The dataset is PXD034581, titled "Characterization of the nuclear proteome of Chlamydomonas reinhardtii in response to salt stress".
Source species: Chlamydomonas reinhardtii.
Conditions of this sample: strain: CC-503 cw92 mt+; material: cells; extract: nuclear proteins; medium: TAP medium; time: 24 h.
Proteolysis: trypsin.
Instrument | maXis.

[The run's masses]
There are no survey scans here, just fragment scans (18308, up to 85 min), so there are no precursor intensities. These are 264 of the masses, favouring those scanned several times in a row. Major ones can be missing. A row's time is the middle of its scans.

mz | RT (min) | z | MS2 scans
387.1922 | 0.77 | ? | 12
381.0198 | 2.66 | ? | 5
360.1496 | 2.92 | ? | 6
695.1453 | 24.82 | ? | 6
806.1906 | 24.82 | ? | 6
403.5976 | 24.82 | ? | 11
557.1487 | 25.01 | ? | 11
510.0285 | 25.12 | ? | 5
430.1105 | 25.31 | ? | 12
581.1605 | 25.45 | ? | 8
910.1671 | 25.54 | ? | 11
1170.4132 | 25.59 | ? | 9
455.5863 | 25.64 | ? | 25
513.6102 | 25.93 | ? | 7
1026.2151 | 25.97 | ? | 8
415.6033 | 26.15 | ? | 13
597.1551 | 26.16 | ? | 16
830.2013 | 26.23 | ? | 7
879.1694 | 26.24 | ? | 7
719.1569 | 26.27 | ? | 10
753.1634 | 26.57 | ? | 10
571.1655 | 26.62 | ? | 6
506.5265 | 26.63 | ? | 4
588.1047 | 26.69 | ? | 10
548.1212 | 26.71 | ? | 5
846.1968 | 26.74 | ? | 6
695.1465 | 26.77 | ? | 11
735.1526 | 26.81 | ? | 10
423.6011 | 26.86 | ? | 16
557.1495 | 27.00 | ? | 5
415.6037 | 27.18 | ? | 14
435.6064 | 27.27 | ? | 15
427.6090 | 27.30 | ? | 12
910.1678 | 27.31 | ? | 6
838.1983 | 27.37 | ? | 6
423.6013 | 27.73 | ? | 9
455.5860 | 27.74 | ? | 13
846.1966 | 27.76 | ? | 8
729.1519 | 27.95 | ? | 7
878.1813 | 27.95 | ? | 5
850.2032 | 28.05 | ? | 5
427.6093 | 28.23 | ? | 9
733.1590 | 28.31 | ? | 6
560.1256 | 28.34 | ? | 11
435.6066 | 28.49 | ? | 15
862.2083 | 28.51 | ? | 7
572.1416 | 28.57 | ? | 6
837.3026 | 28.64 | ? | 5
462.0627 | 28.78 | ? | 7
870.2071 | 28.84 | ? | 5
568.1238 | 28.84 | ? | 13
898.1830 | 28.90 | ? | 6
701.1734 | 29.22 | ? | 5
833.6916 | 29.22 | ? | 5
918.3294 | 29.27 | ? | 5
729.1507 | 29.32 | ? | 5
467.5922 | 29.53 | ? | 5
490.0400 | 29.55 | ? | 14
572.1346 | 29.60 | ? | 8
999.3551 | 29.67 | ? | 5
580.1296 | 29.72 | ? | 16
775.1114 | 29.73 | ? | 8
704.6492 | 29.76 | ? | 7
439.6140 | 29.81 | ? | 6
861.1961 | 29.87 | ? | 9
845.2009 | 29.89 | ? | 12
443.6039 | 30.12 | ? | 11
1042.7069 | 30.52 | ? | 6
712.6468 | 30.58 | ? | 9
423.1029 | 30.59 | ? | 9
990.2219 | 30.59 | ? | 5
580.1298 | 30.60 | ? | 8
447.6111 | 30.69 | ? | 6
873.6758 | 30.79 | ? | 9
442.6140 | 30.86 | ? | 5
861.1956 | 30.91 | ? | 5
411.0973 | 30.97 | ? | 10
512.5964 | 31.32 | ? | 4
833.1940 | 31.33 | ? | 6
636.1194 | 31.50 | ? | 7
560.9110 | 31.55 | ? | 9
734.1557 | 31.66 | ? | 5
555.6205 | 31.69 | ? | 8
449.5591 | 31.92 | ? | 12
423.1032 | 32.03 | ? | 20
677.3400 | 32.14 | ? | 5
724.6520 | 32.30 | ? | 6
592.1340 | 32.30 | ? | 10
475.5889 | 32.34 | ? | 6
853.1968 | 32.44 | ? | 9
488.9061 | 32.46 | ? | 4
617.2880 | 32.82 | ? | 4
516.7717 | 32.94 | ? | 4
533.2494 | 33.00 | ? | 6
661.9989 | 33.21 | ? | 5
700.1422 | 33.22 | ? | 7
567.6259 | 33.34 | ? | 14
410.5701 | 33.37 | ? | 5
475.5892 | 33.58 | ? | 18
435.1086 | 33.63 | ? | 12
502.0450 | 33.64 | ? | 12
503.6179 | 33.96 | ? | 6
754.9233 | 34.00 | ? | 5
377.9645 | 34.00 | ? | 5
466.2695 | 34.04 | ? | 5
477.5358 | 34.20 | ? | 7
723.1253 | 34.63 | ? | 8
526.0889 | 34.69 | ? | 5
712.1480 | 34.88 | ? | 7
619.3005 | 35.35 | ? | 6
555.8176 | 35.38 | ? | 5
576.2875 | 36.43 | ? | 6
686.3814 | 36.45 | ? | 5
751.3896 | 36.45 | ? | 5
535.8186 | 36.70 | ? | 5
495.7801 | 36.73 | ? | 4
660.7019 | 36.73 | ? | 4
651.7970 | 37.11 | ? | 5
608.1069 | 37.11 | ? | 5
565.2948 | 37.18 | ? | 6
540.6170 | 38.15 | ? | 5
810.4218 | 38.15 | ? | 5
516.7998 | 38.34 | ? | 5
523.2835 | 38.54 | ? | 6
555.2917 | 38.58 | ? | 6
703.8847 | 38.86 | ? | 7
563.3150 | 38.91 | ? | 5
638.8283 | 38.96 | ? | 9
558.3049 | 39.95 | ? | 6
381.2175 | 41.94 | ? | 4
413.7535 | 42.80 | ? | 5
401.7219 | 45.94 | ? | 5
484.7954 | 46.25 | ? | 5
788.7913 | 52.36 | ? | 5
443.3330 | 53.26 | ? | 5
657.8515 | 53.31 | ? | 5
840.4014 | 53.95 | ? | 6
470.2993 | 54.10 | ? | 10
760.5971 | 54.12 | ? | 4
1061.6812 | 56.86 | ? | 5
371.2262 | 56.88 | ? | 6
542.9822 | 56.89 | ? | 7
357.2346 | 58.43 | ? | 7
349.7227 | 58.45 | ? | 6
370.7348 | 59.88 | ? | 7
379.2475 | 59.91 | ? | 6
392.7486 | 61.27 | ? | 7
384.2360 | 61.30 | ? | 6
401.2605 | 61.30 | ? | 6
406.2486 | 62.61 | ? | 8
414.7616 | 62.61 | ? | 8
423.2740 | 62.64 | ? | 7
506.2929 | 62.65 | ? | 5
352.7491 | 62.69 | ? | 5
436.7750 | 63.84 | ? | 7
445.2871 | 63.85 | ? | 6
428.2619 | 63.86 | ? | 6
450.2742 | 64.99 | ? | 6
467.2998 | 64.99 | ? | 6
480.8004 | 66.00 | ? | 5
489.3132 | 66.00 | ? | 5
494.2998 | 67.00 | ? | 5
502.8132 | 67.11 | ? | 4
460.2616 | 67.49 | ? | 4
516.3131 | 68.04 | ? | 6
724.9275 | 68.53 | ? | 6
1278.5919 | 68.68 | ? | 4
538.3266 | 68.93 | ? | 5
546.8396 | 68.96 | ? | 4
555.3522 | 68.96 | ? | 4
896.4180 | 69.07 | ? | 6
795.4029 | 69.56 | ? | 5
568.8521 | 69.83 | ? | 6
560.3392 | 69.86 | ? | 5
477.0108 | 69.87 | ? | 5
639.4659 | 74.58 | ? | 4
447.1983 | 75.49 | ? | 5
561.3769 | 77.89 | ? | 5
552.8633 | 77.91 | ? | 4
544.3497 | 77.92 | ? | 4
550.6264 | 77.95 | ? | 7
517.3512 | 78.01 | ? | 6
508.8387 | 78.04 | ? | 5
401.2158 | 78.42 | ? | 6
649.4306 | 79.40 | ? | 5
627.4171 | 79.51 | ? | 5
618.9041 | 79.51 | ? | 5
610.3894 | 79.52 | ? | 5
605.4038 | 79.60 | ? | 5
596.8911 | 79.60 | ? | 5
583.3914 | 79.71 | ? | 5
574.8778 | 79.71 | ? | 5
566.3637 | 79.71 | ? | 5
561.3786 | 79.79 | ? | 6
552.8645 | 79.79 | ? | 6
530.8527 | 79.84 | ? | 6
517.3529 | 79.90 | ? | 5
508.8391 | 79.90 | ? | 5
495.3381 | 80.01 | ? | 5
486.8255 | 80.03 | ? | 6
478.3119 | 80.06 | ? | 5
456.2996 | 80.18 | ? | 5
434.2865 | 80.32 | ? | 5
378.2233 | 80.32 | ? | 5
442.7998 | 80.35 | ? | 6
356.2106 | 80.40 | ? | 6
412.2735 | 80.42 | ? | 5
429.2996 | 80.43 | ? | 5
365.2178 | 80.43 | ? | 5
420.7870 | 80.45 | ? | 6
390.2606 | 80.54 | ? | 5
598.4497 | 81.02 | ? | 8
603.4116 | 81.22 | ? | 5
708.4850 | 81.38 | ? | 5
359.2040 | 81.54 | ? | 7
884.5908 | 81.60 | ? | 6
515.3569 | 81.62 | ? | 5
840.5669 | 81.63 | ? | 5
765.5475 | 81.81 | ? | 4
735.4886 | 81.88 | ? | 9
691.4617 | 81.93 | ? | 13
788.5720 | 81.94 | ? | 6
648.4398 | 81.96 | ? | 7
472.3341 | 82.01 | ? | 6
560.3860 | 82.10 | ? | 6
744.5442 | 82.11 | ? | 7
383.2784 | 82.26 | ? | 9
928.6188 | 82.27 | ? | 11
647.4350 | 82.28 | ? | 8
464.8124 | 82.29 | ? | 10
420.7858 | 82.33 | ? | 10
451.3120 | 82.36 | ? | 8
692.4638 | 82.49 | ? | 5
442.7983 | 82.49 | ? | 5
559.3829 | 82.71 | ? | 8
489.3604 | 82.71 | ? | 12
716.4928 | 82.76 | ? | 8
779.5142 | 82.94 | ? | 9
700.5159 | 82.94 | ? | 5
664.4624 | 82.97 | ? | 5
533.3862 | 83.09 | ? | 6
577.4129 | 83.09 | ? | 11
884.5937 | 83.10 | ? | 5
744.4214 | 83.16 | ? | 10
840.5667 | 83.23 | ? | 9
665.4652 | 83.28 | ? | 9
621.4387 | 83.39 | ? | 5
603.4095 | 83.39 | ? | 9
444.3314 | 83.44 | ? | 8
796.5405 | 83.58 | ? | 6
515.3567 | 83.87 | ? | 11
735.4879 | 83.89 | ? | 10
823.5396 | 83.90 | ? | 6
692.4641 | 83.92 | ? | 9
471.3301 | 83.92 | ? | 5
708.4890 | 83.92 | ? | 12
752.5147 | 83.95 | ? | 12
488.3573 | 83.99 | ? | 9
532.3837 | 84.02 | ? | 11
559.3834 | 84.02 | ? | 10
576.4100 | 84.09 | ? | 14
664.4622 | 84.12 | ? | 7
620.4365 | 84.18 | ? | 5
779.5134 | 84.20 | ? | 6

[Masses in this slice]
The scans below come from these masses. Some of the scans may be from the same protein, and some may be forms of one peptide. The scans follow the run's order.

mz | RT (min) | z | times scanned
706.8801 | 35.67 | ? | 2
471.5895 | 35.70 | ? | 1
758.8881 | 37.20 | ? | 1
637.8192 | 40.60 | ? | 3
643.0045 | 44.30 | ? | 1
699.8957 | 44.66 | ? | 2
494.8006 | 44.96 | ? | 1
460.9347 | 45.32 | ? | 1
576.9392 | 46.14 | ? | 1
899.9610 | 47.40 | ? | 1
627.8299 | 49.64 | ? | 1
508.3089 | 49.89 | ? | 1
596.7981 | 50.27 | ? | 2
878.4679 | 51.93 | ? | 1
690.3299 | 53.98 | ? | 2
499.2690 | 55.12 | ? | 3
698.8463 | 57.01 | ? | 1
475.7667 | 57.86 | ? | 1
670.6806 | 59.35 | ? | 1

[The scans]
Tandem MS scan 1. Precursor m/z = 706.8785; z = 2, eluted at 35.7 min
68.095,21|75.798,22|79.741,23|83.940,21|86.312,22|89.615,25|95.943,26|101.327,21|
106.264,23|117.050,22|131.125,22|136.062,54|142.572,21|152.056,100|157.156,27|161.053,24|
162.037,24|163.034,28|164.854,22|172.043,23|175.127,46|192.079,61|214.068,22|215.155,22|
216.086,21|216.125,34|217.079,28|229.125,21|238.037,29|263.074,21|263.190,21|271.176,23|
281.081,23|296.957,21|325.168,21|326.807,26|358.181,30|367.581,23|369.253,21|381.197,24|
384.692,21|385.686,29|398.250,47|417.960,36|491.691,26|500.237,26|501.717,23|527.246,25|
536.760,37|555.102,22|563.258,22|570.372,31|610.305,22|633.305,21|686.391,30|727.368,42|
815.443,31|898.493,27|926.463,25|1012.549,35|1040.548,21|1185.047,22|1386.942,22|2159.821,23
Best hit: LQRAEEQALQAR (confidence 90%)
Source protein: Uncharacterized protein (CHLRE_11g467620v5, A0A2K3D7G4)
Matched peaks: 686.391 y6, 815.443 y7, 398.250 b3, 727.368 b6, 926.463 b8

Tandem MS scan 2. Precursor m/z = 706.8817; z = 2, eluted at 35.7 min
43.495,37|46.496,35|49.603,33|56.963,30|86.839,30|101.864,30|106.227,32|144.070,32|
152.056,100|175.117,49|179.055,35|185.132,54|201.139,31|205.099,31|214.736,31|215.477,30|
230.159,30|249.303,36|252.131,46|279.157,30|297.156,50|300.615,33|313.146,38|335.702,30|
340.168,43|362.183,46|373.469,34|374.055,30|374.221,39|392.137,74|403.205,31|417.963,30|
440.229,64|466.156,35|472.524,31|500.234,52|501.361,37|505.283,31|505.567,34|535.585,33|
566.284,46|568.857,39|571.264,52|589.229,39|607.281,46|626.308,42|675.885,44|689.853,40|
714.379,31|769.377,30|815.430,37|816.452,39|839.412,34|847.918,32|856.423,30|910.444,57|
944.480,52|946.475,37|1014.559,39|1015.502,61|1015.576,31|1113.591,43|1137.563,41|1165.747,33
Best hit: LQRAEEQALQAR (confidence 90%)
Source protein: Uncharacterized protein (CHLRE_11g467620v5, A0A2K3D7G4)
Matched peaks: 175.117 y1, 374.221 y3, 815.430 y7, 944.480 y8, 1015.502 y9

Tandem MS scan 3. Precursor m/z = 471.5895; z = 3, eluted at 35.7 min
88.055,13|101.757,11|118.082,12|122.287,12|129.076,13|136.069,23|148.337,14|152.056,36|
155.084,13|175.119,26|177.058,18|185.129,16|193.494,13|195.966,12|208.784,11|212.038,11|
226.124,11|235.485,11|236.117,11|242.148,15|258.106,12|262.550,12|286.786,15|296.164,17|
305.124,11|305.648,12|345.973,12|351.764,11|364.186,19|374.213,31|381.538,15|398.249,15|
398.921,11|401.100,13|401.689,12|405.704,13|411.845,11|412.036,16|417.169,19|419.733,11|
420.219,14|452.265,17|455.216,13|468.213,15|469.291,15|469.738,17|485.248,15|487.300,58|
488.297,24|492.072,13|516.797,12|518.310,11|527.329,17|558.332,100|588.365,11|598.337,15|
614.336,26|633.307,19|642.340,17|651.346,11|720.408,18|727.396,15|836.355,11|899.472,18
Best hit: LQRAEEQALQAR (confidence 99%)
Source protein: Uncharacterized protein (CHLRE_11g467620v5, A0A2K3D7G4)
Matched peaks: 175.119 y1, 374.213 y3, 487.300 y4, 558.332 y5, 242.148 b2, 398.249 b3, 469.291 b4, 598.337 b5, 364.186 b6 2+, 452.265 b4-NH3, 455.216 b8-NH3 2+

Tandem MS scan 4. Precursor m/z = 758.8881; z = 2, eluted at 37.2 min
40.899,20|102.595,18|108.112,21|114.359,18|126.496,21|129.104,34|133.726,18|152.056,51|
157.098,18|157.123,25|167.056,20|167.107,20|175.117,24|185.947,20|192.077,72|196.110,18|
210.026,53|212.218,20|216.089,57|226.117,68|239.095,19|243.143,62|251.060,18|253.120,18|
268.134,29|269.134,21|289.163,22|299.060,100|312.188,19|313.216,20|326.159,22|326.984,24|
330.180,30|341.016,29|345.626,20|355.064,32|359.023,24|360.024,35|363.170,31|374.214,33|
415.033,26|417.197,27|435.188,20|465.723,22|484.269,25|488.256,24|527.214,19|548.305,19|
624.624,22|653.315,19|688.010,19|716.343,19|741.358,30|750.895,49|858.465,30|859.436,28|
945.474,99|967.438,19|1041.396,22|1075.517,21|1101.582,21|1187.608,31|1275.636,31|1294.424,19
Best hit: NKSLESLQENAQR (confidence 98%)
Source protein: 60S ribosomal protein L13 (CHLRE_14g630100v5, A8IUV7)
Matched peaks: 175.117 y1, 374.214 y3, 488.256 y4, 945.474 y8, 1187.608 y10, 243.143 b2, 330.180 b3, 226.117 b2-NH3

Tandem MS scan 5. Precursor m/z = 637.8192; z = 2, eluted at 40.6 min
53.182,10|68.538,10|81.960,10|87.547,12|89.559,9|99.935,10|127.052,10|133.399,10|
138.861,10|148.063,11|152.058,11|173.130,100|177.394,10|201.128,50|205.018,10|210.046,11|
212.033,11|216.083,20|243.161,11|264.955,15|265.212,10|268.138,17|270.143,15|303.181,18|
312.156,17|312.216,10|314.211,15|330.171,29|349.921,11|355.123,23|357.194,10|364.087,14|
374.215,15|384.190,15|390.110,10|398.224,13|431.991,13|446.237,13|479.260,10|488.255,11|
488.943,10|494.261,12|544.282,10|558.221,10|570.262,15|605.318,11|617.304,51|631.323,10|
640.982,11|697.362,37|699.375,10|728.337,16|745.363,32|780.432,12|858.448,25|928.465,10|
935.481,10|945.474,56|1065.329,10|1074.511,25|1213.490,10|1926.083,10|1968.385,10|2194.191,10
Relative to scan 4, this peptide measures about 242.14 Da lighter. The peaks in common include scan 4's y3, y4 and y8.
Best hit: SLESLQENAQR (confidence 99%)
Source protein: 60S ribosomal protein L13 (CHLRE_14g630100v5, A8IUV7)
Matched peaks: 303.181 y2, 374.215 y3, 488.255 y4, 617.304 y5, 745.363 y6, 858.448 y7, 945.474 y8, 1074.511 y9, 201.128 b2, 330.171 b3, 357.194 y3-NH3, 728.337 y6-NH3, 928.465 y8-NH3, 312.156 b3-H2O, 173.130 a2

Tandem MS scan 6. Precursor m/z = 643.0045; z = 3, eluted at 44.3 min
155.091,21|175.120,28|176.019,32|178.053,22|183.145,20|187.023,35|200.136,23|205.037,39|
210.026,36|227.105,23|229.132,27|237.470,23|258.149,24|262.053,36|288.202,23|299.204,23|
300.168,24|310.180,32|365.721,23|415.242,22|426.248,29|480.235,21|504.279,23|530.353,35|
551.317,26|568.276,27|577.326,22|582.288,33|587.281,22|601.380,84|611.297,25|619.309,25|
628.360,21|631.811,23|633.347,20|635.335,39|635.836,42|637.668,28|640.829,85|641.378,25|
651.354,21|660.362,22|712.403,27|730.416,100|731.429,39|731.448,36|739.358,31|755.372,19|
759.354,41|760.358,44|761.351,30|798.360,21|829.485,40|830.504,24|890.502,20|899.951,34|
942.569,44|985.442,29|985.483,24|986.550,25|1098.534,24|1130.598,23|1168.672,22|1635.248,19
Best hit: KAVDTEDPEIVEANKLR (confidence 99%)
Source protein: Pre-mRNA-splicing factor 38 (CHLRE_12g503400v5, A0A2K3D323)
Matched peaks: 175.120 y1, 288.202 y2, 601.380 y5, 730.416 y6, 365.721 y6 2+, 829.485 y7, 415.242 y7 2+, 942.569 y8, 1168.672 y10, 899.951 y16 2+, 200.136 b2, 299.204 b3, 258.149 b5 2+, 759.354 b7, 985.442 b9, 1098.534 b10, 712.403 y6-H2O, 633.347 y11-H2O 2+

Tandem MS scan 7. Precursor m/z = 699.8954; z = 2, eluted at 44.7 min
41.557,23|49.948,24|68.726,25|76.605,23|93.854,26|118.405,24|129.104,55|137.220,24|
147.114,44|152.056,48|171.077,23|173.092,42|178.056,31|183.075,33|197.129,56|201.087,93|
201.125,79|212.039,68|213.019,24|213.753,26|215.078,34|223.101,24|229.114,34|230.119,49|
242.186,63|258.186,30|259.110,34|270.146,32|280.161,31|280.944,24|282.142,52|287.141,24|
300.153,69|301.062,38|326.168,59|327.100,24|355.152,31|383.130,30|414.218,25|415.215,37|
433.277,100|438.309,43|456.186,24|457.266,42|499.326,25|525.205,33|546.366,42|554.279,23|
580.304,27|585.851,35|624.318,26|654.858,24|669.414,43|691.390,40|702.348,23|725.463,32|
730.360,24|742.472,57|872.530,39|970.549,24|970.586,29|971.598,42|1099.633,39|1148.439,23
Best hit: EAVEVEPVLKGTK (confidence 99%)
Source protein: 38 kDa ribosome-associated protein (Rap38, Q6Y682)
Matched peaks: 147.114 y1, 433.277 y4, 546.366 y5, 742.472 y7, 970.586 y9, 1099.633 y10, 201.087 b2, 300.153 b3, 725.463 y7-NH3, 183.075 b2-H2O, 282.142 b3-H2O, 173.092 a2, 691.390 prec-NH3 2+, 326.168 internal VEP, 438.309 internal PVLK

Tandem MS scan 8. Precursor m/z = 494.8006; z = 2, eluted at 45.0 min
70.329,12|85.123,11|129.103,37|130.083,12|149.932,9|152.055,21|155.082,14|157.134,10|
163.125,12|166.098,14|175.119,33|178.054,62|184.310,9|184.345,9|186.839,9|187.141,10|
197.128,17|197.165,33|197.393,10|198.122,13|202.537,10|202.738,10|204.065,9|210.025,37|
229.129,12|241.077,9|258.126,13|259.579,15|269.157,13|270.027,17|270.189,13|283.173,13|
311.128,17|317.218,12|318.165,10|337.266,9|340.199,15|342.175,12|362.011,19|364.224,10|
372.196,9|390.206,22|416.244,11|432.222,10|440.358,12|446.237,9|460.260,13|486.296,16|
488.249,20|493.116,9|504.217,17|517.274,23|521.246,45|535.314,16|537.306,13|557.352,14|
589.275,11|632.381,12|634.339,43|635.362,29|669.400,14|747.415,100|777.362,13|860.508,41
Best hit: KILLMGGTR (confidence 99%)
Source protein: 38 kDa ribosome-associated protein (Rap38, Q6Y682)
Matched peaks: 175.119 y1, 390.206 y4, 521.246 y5, 634.339 y6, 747.415 y7, 860.508 y8, 372.196 y4-H2O, 504.217 y5-NH3, 337.266 b3-H2O, 486.296 prec-NH3 2+

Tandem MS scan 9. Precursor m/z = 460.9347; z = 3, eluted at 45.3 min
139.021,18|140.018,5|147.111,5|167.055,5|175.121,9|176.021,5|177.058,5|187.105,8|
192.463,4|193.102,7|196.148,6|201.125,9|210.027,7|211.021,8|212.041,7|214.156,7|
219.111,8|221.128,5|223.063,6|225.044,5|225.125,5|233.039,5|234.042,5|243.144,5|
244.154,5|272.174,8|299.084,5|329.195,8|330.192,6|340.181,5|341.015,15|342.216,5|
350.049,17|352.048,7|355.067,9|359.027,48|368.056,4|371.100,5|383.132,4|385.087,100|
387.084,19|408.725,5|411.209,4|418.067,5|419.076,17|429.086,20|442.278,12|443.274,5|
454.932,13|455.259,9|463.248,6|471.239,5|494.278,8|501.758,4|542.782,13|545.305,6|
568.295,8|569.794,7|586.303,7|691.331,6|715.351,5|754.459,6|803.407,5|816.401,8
Best hit: QLDAAKAQILGPR (confidence 90%)
Source protein: Uncharacterized protein (CHLRE_11g467620v5, A0A2K3D7G4)
Matched peaks: 175.121 y1, 272.174 y2, 329.195 y3, 442.278 y4, 342.216 y6 2+, 754.459 y7, 225.125 b2-NH3, 214.156 a2, 454.932 prec-H2O 3+, 455.259 prec-NH3 3+

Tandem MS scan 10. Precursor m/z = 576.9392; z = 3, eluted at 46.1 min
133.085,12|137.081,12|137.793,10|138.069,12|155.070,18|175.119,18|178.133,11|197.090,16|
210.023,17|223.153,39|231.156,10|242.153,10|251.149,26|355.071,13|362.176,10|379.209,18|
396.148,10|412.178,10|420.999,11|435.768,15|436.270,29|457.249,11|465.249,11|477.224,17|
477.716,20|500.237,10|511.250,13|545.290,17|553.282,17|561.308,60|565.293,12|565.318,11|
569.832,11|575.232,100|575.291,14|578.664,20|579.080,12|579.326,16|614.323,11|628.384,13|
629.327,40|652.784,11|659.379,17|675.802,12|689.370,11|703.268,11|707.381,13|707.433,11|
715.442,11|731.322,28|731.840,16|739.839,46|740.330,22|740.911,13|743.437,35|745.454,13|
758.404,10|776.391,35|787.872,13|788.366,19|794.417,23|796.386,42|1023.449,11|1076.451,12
Best hit: HIQGDRMDFPEVER (confidence 90%)
Source protein: 38 kDa ribosome-associated protein (Rap38, Q6Y682)
Matched peaks: 175.119 y1, 629.327 y5, 776.391 y6, 675.802 y11 2+, 739.839 y12 2+, 796.386 y13 2+, 251.149 b2, 379.209 b3, 477.224 b8 2+, 731.322 y12-NH3 2+, 787.872 y13-NH3 2+, 362.176 b3-NH3, 223.153 a2

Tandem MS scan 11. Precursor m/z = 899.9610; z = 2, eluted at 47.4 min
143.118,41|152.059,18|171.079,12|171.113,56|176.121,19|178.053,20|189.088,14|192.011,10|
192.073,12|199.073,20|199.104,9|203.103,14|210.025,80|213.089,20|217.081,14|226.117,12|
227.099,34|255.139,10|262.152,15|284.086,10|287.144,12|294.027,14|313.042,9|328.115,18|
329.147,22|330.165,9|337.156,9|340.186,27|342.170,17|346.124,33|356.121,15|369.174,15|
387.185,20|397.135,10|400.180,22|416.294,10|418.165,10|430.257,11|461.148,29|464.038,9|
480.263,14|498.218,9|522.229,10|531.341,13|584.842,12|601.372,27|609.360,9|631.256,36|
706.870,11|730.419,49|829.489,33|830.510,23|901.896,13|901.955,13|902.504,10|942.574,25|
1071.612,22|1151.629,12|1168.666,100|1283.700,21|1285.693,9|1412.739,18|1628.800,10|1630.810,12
Relative to scan 6, this peptide measures about 128.08 Da lighter. The peaks in common include that scan's y5, y6, y7, y8 and y10. Moved by the same mass: that scan's b7 to 631.256 (b6 here).
Best hit: AVDTEDPEIVEANKLR (confidence 99%)
Source protein: Pre-mRNA-splicing factor 38 (CHLRE_12g503400v5, A0A2K3D323)
Matched peaks: 416.294 y3, 601.372 y5, 730.419 y6, 829.489 y7, 942.574 y8, 1071.612 y9, 1168.666 y10, 584.842 y10 2+, 1283.700 y11, 1412.739 y12, 706.870 y12 2+, 1628.800 y14, 171.113 b2, 387.185 b4, 631.256 b6, 1151.629 y10-NH3, 369.174 b4-H2O, 498.218 b5-H2O, 143.118 a2, 189.088 internal DT-CO, 199.073 internal DT-H2O, 213.089 internal DP, 217.081 internal DT, 328.115 internal DTE-H2O, 340.186 internal PEI, 346.124 internal DTE, 461.148 internal DTED

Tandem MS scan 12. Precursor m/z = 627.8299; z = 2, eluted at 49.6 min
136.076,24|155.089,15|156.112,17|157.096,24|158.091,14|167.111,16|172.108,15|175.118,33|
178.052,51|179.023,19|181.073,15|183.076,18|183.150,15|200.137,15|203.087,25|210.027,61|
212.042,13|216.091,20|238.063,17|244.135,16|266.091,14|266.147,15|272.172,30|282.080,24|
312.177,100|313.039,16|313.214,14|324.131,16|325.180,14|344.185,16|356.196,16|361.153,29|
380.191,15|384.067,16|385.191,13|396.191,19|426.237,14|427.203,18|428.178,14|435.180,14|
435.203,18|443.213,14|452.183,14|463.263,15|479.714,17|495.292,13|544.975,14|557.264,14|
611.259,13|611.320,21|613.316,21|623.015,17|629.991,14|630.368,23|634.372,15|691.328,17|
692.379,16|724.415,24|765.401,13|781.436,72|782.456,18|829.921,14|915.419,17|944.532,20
Best hit: MAASLGIAIDHR (confidence 99%)
Source protein: 60S ribosomal protein L13 (CHLRE_14g630100v5, A8IUV7)
Matched peaks: 175.118 y1, 312.177 y2, 427.203 y3, 611.320 y5, 724.415 y6, 781.436 y7, 203.087 b2, 361.153 b4, 158.091 y1-NH3

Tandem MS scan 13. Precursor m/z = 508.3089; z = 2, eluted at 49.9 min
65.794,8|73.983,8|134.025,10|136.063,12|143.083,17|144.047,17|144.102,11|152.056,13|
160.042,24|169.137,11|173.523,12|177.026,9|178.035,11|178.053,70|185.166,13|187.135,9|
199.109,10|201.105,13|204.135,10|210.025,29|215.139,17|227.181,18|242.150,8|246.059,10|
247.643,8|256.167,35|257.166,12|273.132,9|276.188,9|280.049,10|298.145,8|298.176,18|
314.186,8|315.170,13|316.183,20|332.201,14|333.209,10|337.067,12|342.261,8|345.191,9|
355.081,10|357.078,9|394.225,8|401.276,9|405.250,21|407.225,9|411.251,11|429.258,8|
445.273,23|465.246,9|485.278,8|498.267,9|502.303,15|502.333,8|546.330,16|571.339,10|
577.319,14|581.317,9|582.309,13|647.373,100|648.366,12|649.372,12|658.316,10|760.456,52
Best hit: AALITTLQGK (confidence 99%)
Source protein: Uncharacterized protein (CHLRE_11g467620v5, A0A2K3D7G4)
Matched peaks: 204.135 y2, 445.273 y4, 546.330 y5, 647.373 y6, 760.456 y7, 143.083 b2, 256.167 b3, 571.339 b6, 314.186 y3-H2O, 315.170 y3-NH3

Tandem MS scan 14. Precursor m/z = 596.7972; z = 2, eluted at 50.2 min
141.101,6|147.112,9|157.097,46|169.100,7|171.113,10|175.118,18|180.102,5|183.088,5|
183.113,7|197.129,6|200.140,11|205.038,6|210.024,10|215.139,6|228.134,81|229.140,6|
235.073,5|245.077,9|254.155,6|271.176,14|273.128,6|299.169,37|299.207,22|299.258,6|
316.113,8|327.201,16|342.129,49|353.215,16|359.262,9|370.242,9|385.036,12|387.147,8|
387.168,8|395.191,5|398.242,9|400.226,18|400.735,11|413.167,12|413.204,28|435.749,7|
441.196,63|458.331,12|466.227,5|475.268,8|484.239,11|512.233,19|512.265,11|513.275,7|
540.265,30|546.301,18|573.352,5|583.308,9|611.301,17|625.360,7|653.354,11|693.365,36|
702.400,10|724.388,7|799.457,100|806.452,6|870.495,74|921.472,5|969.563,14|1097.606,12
Best hit: AAEDLFASNVR (confidence 90%)
Source protein: Uncharacterized protein (CHLRE_11g467620v5, A0A2K3D7G4)
Matched peaks: 175.118 y1, 475.268 y4, 546.301 y5, 693.365 y6, 806.452 y7, 921.472 y8, 387.147 b4

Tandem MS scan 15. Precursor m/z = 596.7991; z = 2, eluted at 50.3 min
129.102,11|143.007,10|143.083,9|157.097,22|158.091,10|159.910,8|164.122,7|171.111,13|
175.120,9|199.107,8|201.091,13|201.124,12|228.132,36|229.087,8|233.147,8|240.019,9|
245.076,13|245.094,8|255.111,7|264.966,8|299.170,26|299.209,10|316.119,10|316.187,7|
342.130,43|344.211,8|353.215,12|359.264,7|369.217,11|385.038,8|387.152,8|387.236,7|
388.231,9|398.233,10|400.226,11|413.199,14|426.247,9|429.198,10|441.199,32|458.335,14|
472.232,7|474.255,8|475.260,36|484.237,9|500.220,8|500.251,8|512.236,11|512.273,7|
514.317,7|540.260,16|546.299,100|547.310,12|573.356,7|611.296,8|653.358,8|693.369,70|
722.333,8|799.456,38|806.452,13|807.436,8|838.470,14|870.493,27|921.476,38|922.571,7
The same precursor as scan 14 and at about the same time. Recurring here: that scan's b4, y1, y4, y5, y6, y7 and y8.
Best hit: AAEDLFASNVR (confidence 99%)
Source protein: Uncharacterized protein (CHLRE_11g467620v5, A0A2K3D7G4)
Matched peaks: 175.120 y1, 388.231 y3, 475.260 y4, 546.299 y5, 693.369 y6, 806.452 y7, 921.476 y8, 143.083 b2, 387.152 b4, 158.091 y1-NH3, 429.198 internal AEDL

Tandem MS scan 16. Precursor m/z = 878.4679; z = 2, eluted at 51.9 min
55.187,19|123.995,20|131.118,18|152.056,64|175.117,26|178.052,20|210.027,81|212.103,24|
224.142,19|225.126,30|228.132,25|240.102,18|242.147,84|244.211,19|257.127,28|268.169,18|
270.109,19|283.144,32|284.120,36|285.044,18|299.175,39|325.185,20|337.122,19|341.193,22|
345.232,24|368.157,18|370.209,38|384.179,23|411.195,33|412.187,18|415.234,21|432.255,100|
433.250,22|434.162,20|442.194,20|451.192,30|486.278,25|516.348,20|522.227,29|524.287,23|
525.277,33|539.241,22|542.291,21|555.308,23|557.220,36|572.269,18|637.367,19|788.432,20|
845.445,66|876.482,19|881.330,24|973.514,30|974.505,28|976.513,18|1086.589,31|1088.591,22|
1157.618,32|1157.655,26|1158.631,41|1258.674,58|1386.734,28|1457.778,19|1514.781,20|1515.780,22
Best hit: LQGAQTALQGQLDSAVR (confidence 99%)
Source protein: Uncharacterized protein (CHLRE_11g467620v5, A0A2K3D7G4)
Matched peaks: 175.117 y1, 432.255 y4, 788.432 y7, 845.445 y8, 973.514 y9, 1086.589 y10, 1157.618 y11, 1258.674 y12, 1386.734 y13, 1457.778 y14, 1514.781 y15, 242.147 b2, 299.175 b3, 370.209 b4, 415.234 y4-NH3, 224.142 b2-H2O, 225.126 b2-NH3, 1158.631 y11 isotope, 1515.780 y15 isotope

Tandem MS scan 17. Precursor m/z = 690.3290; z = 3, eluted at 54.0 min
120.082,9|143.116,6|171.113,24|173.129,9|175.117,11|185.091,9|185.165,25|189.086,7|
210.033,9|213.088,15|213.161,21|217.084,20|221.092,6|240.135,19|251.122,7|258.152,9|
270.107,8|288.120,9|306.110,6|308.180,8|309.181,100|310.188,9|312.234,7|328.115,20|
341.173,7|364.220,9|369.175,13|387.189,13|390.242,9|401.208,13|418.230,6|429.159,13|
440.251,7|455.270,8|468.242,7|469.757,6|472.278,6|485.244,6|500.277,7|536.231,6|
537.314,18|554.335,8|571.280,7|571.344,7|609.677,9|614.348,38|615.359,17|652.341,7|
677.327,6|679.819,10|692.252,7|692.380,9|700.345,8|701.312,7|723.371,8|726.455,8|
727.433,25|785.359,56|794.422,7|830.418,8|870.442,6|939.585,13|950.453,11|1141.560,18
Best hit: VASEIPDDTPSSFADFSRK (confidence 99%)
Source protein: 38 kDa ribosome-associated protein (Rap38, Q6Y682)
Matched peaks: 390.242 y3, 537.314 y4, 652.341 y5, 723.371 y6, 870.442 y7, 1141.560 y10, 571.280 y10 2+, 785.359 y14 2+, 171.113 b2, 387.189 b4, 500.277 b5, 240.135 b3-H2O, 369.175 b4-H2O, 143.116 a2, 472.278 a5, 270.107 internal ASE-H2O, 288.120 internal ASE, 328.115 internal PDD, 429.159 internal PDDT, 120.082 Imm-F

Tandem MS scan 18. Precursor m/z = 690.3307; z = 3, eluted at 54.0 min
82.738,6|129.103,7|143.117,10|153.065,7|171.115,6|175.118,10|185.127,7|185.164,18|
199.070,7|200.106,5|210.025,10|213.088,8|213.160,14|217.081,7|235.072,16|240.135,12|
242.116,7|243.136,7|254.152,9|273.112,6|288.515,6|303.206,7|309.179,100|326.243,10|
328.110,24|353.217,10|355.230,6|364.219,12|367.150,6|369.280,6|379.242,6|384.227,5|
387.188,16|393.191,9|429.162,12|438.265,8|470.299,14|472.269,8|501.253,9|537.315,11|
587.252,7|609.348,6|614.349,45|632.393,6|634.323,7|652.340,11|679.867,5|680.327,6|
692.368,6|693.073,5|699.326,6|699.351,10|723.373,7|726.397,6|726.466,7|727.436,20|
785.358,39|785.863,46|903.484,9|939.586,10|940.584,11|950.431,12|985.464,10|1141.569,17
The same precursor as scan 17 and at about the same time. Shared peaks include scan 17's b2, b4, y4, y5, y6, y10 and y14 2+.
Best hit: VASEIPDDTPSSFADFSRK (confidence 90%)
Source protein: 38 kDa ribosome-associated protein (Rap38, Q6Y682)
Matched peaks: 537.315 y4, 652.340 y5, 723.373 y6, 1141.569 y10, 785.358 y14 2+, 985.464 y18 2+, 171.115 b2, 387.188 b4, 129.103 y1-H2O, 634.323 y5-H2O, 240.135 b3-H2O, 143.117 a2, 785.863 y14 2+ isotope

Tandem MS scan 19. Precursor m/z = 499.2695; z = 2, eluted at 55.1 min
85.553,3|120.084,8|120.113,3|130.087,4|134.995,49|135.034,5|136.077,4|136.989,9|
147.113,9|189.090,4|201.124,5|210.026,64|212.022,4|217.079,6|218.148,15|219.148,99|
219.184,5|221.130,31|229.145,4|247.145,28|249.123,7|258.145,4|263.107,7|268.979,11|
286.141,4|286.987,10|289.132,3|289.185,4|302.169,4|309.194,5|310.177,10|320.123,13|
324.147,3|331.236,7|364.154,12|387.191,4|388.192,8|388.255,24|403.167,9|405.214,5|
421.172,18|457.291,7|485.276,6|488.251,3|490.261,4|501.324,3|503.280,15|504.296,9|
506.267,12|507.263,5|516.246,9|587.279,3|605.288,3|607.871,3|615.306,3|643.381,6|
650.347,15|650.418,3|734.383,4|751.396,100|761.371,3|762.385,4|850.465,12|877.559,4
Best hit: FVTFDGIAK (confidence 99%)
Source protein: 38 kDa ribosome-associated protein (Rap38, Q6Y682)
Matched peaks: 147.113 y1, 218.148 y2, 331.236 y3, 388.255 y4, 503.280 y5, 650.347 y6, 751.396 y7, 850.465 y8, 247.145 b2, 130.087 y1-NH3, 201.124 y2-NH3, 485.276 y5-H2O, 734.383 y7-NH3, 762.385 b7-H2O, 219.148 a2, 490.261 prec-H2O 2+, 221.130 internal TF-CO, 249.123 internal TF, 286.141 internal DGI, 320.123 internal FDG, 421.172 internal TFDG

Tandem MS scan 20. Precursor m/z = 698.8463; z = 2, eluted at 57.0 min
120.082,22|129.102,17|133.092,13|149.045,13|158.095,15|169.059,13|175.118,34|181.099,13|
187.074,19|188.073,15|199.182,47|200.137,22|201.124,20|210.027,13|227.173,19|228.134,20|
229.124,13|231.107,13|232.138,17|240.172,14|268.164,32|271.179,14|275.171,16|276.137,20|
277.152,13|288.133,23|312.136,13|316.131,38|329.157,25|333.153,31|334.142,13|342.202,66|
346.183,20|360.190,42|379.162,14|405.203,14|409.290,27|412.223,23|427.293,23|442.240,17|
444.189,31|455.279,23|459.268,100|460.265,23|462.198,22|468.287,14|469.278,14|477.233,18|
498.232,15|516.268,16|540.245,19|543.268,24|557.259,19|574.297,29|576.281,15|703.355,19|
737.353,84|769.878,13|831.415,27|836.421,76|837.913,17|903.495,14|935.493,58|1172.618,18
Best hit: EGFQVVYDINGR (confidence 99%)
Source protein: 38 kDa ribosome-associated protein (Rap38, Q6Y682)
Matched peaks: 175.118 y1, 232.138 y2, 346.183 y3, 459.268 y4, 574.297 y5, 737.353 y6, 836.421 y7, 935.493 y8, 187.074 b2, 334.142 b3, 462.198 b4, 158.095 y1-NH3, 329.157 y3-NH3, 442.240 y4-NH3, 557.259 y5-NH3, 169.059 b2-H2O, 316.131 b3-H2O, 444.189 b4-H2O, 200.137 internal QV-CO, 228.134 internal QV, 333.153 internal GFQ, 477.233 internal VVYD, 120.082 Imm-F

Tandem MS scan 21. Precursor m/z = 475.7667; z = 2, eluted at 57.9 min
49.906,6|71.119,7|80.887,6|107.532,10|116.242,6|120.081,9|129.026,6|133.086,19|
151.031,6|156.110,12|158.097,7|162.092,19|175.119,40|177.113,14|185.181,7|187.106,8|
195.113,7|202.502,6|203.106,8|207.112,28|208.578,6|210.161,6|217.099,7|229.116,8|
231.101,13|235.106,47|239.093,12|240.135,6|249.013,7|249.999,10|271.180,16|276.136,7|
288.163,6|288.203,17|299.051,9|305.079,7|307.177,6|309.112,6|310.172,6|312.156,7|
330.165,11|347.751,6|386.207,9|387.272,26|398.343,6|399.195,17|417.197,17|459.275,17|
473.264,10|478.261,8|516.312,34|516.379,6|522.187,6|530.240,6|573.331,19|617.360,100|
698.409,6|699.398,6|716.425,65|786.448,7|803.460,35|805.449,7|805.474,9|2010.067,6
Best hit: FSVTEVLR (confidence 99%)
Source protein: Small ribosomal subunit protein uS17c (CHLRE_02g118950v5, A8JGS2)
Matched peaks: 175.119 y1, 288.203 y2, 387.272 y3, 516.312 y4, 617.360 y5, 716.425 y6, 803.460 y7, 235.106 b2, 271.180 y2-NH3, 698.409 y6-H2O, 699.398 y6-NH3, 786.448 y7-NH3, 217.099 b2-H2O, 207.112 a2, 187.106 internal SV, 229.116 internal EV, 312.156 internal VTE-H2O, 330.165 internal VTE, 417.197 internal SVTE, 120.081 Imm-F

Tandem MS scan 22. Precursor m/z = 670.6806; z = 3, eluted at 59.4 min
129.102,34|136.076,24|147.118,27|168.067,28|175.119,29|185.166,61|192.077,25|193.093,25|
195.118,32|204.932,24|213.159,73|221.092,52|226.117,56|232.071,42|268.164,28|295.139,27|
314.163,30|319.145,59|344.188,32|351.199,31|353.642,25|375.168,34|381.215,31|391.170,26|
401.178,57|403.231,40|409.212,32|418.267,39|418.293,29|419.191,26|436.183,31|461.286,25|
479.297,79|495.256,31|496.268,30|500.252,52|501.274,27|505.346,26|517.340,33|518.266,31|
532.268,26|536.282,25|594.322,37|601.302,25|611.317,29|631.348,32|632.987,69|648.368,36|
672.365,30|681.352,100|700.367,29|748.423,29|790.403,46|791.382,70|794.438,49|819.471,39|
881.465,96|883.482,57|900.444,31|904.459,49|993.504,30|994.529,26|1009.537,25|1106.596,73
Best hit: LPGYTVC[+57.0215]LPQSLSDKGFK (confidence 99%)
Source protein: RIB72 protein (CHLRE_02g091700v5, Q8LKK4)
Matched peaks: 351.199 y3, 479.297 y4, 594.322 y5, 681.352 y6, 794.438 y7, 881.465 y8, 1009.537 y9, 1106.596 y10, 790.403 y14 2+, 900.444 y16 2+, 632.987 y17 3+, 268.164 b3, 532.268 b5, 631.348 b6, 791.382 b7, 904.459 b8, 129.102 y1-H2O, 461.286 y4-H2O, 496.268 y9-H2O 2+, 419.191 internal PGYT, 136.076 Imm-Y

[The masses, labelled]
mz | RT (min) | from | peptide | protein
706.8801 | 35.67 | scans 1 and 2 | LQRAEEQALQAR | Uncharacterized protein (A0A2K3D7G4)
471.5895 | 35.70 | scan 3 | LQRAEEQALQAR | Uncharacterized protein (A0A2K3D7G4)
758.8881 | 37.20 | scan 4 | NKSLESLQENAQR | 60S ribosomal protein L13 (A8IUV7)
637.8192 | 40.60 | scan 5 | SLESLQENAQR | 60S ribosomal protein L13 (A8IUV7)
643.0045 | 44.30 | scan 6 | KAVDTEDPEIVEANKLR | Pre-mRNA-splicing factor 38 (A0A2K3D323)
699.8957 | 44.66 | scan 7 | EAVEVEPVLKGTK | Rap38
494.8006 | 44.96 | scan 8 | KILLMGGTR | Rap38
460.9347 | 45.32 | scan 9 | QLDAAKAQILGPR | Uncharacterized protein (A0A2K3D7G4)
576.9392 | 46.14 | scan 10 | HIQGDRMDFPEVER | Rap38
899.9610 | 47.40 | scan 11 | AVDTEDPEIVEANKLR | Pre-mRNA-splicing factor 38 (A0A2K3D323)
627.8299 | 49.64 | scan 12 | MAASLGIAIDHR | 60S ribosomal protein L13 (A8IUV7)
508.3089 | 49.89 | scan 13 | AALITTLQGK | Uncharacterized protein (A0A2K3D7G4)
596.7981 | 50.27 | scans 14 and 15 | AAEDLFASNVR | Uncharacterized protein (A0A2K3D7G4)
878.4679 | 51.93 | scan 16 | LQGAQTALQGQLDSAVR | Uncharacterized protein (A0A2K3D7G4)
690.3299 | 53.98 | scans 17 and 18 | VASEIPDDTPSSFADFSRK | Rap38
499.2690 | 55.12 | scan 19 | FVTFDGIAK | Rap38
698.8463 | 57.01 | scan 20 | EGFQVVYDINGR | Rap38
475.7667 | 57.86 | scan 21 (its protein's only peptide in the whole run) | FSVTEVLR | Small ribosomal subunit protein uS17c (A8JGS2) (rests on one peptide)
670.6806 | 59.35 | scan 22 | LPGYTVC[+57.0215]LPQSLSDKGFK | RIB72 protein (Q8LKK4)

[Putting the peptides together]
- Scans 1, 2, 3, 9, 13, 14, 15 and 16: 5 peptides of Uncharacterized protein (CHLRE_11g467620v5, A0A2K3D7G4). These scans cover residues 87-99, 177-186, 274-301 and 474-485 of its 766 residues.
- Scans 4, 5 and 12: 3 peptides of 60S ribosomal protein L13 (CHLRE_14g630100v5, A8IUV7). These scans cover residues 89-100 and 103-115 of its 218 residues.
- Scans 6 and 11: 2 peptides of Pre-mRNA-splicing factor 38 (CHLRE_12g503400v5, A0A2K3D323). These scans cover residues 442-458 of its 467 residues.
- Scans 7, 8, 10, 17, 18, 19 and 20: 6 peptides of 38 kDa ribosome-associated protein (Rap38, Q6Y682). These scans cover residues 60-68, 95-113, 116-129, 134-158 and 284-292 of its 401 residues.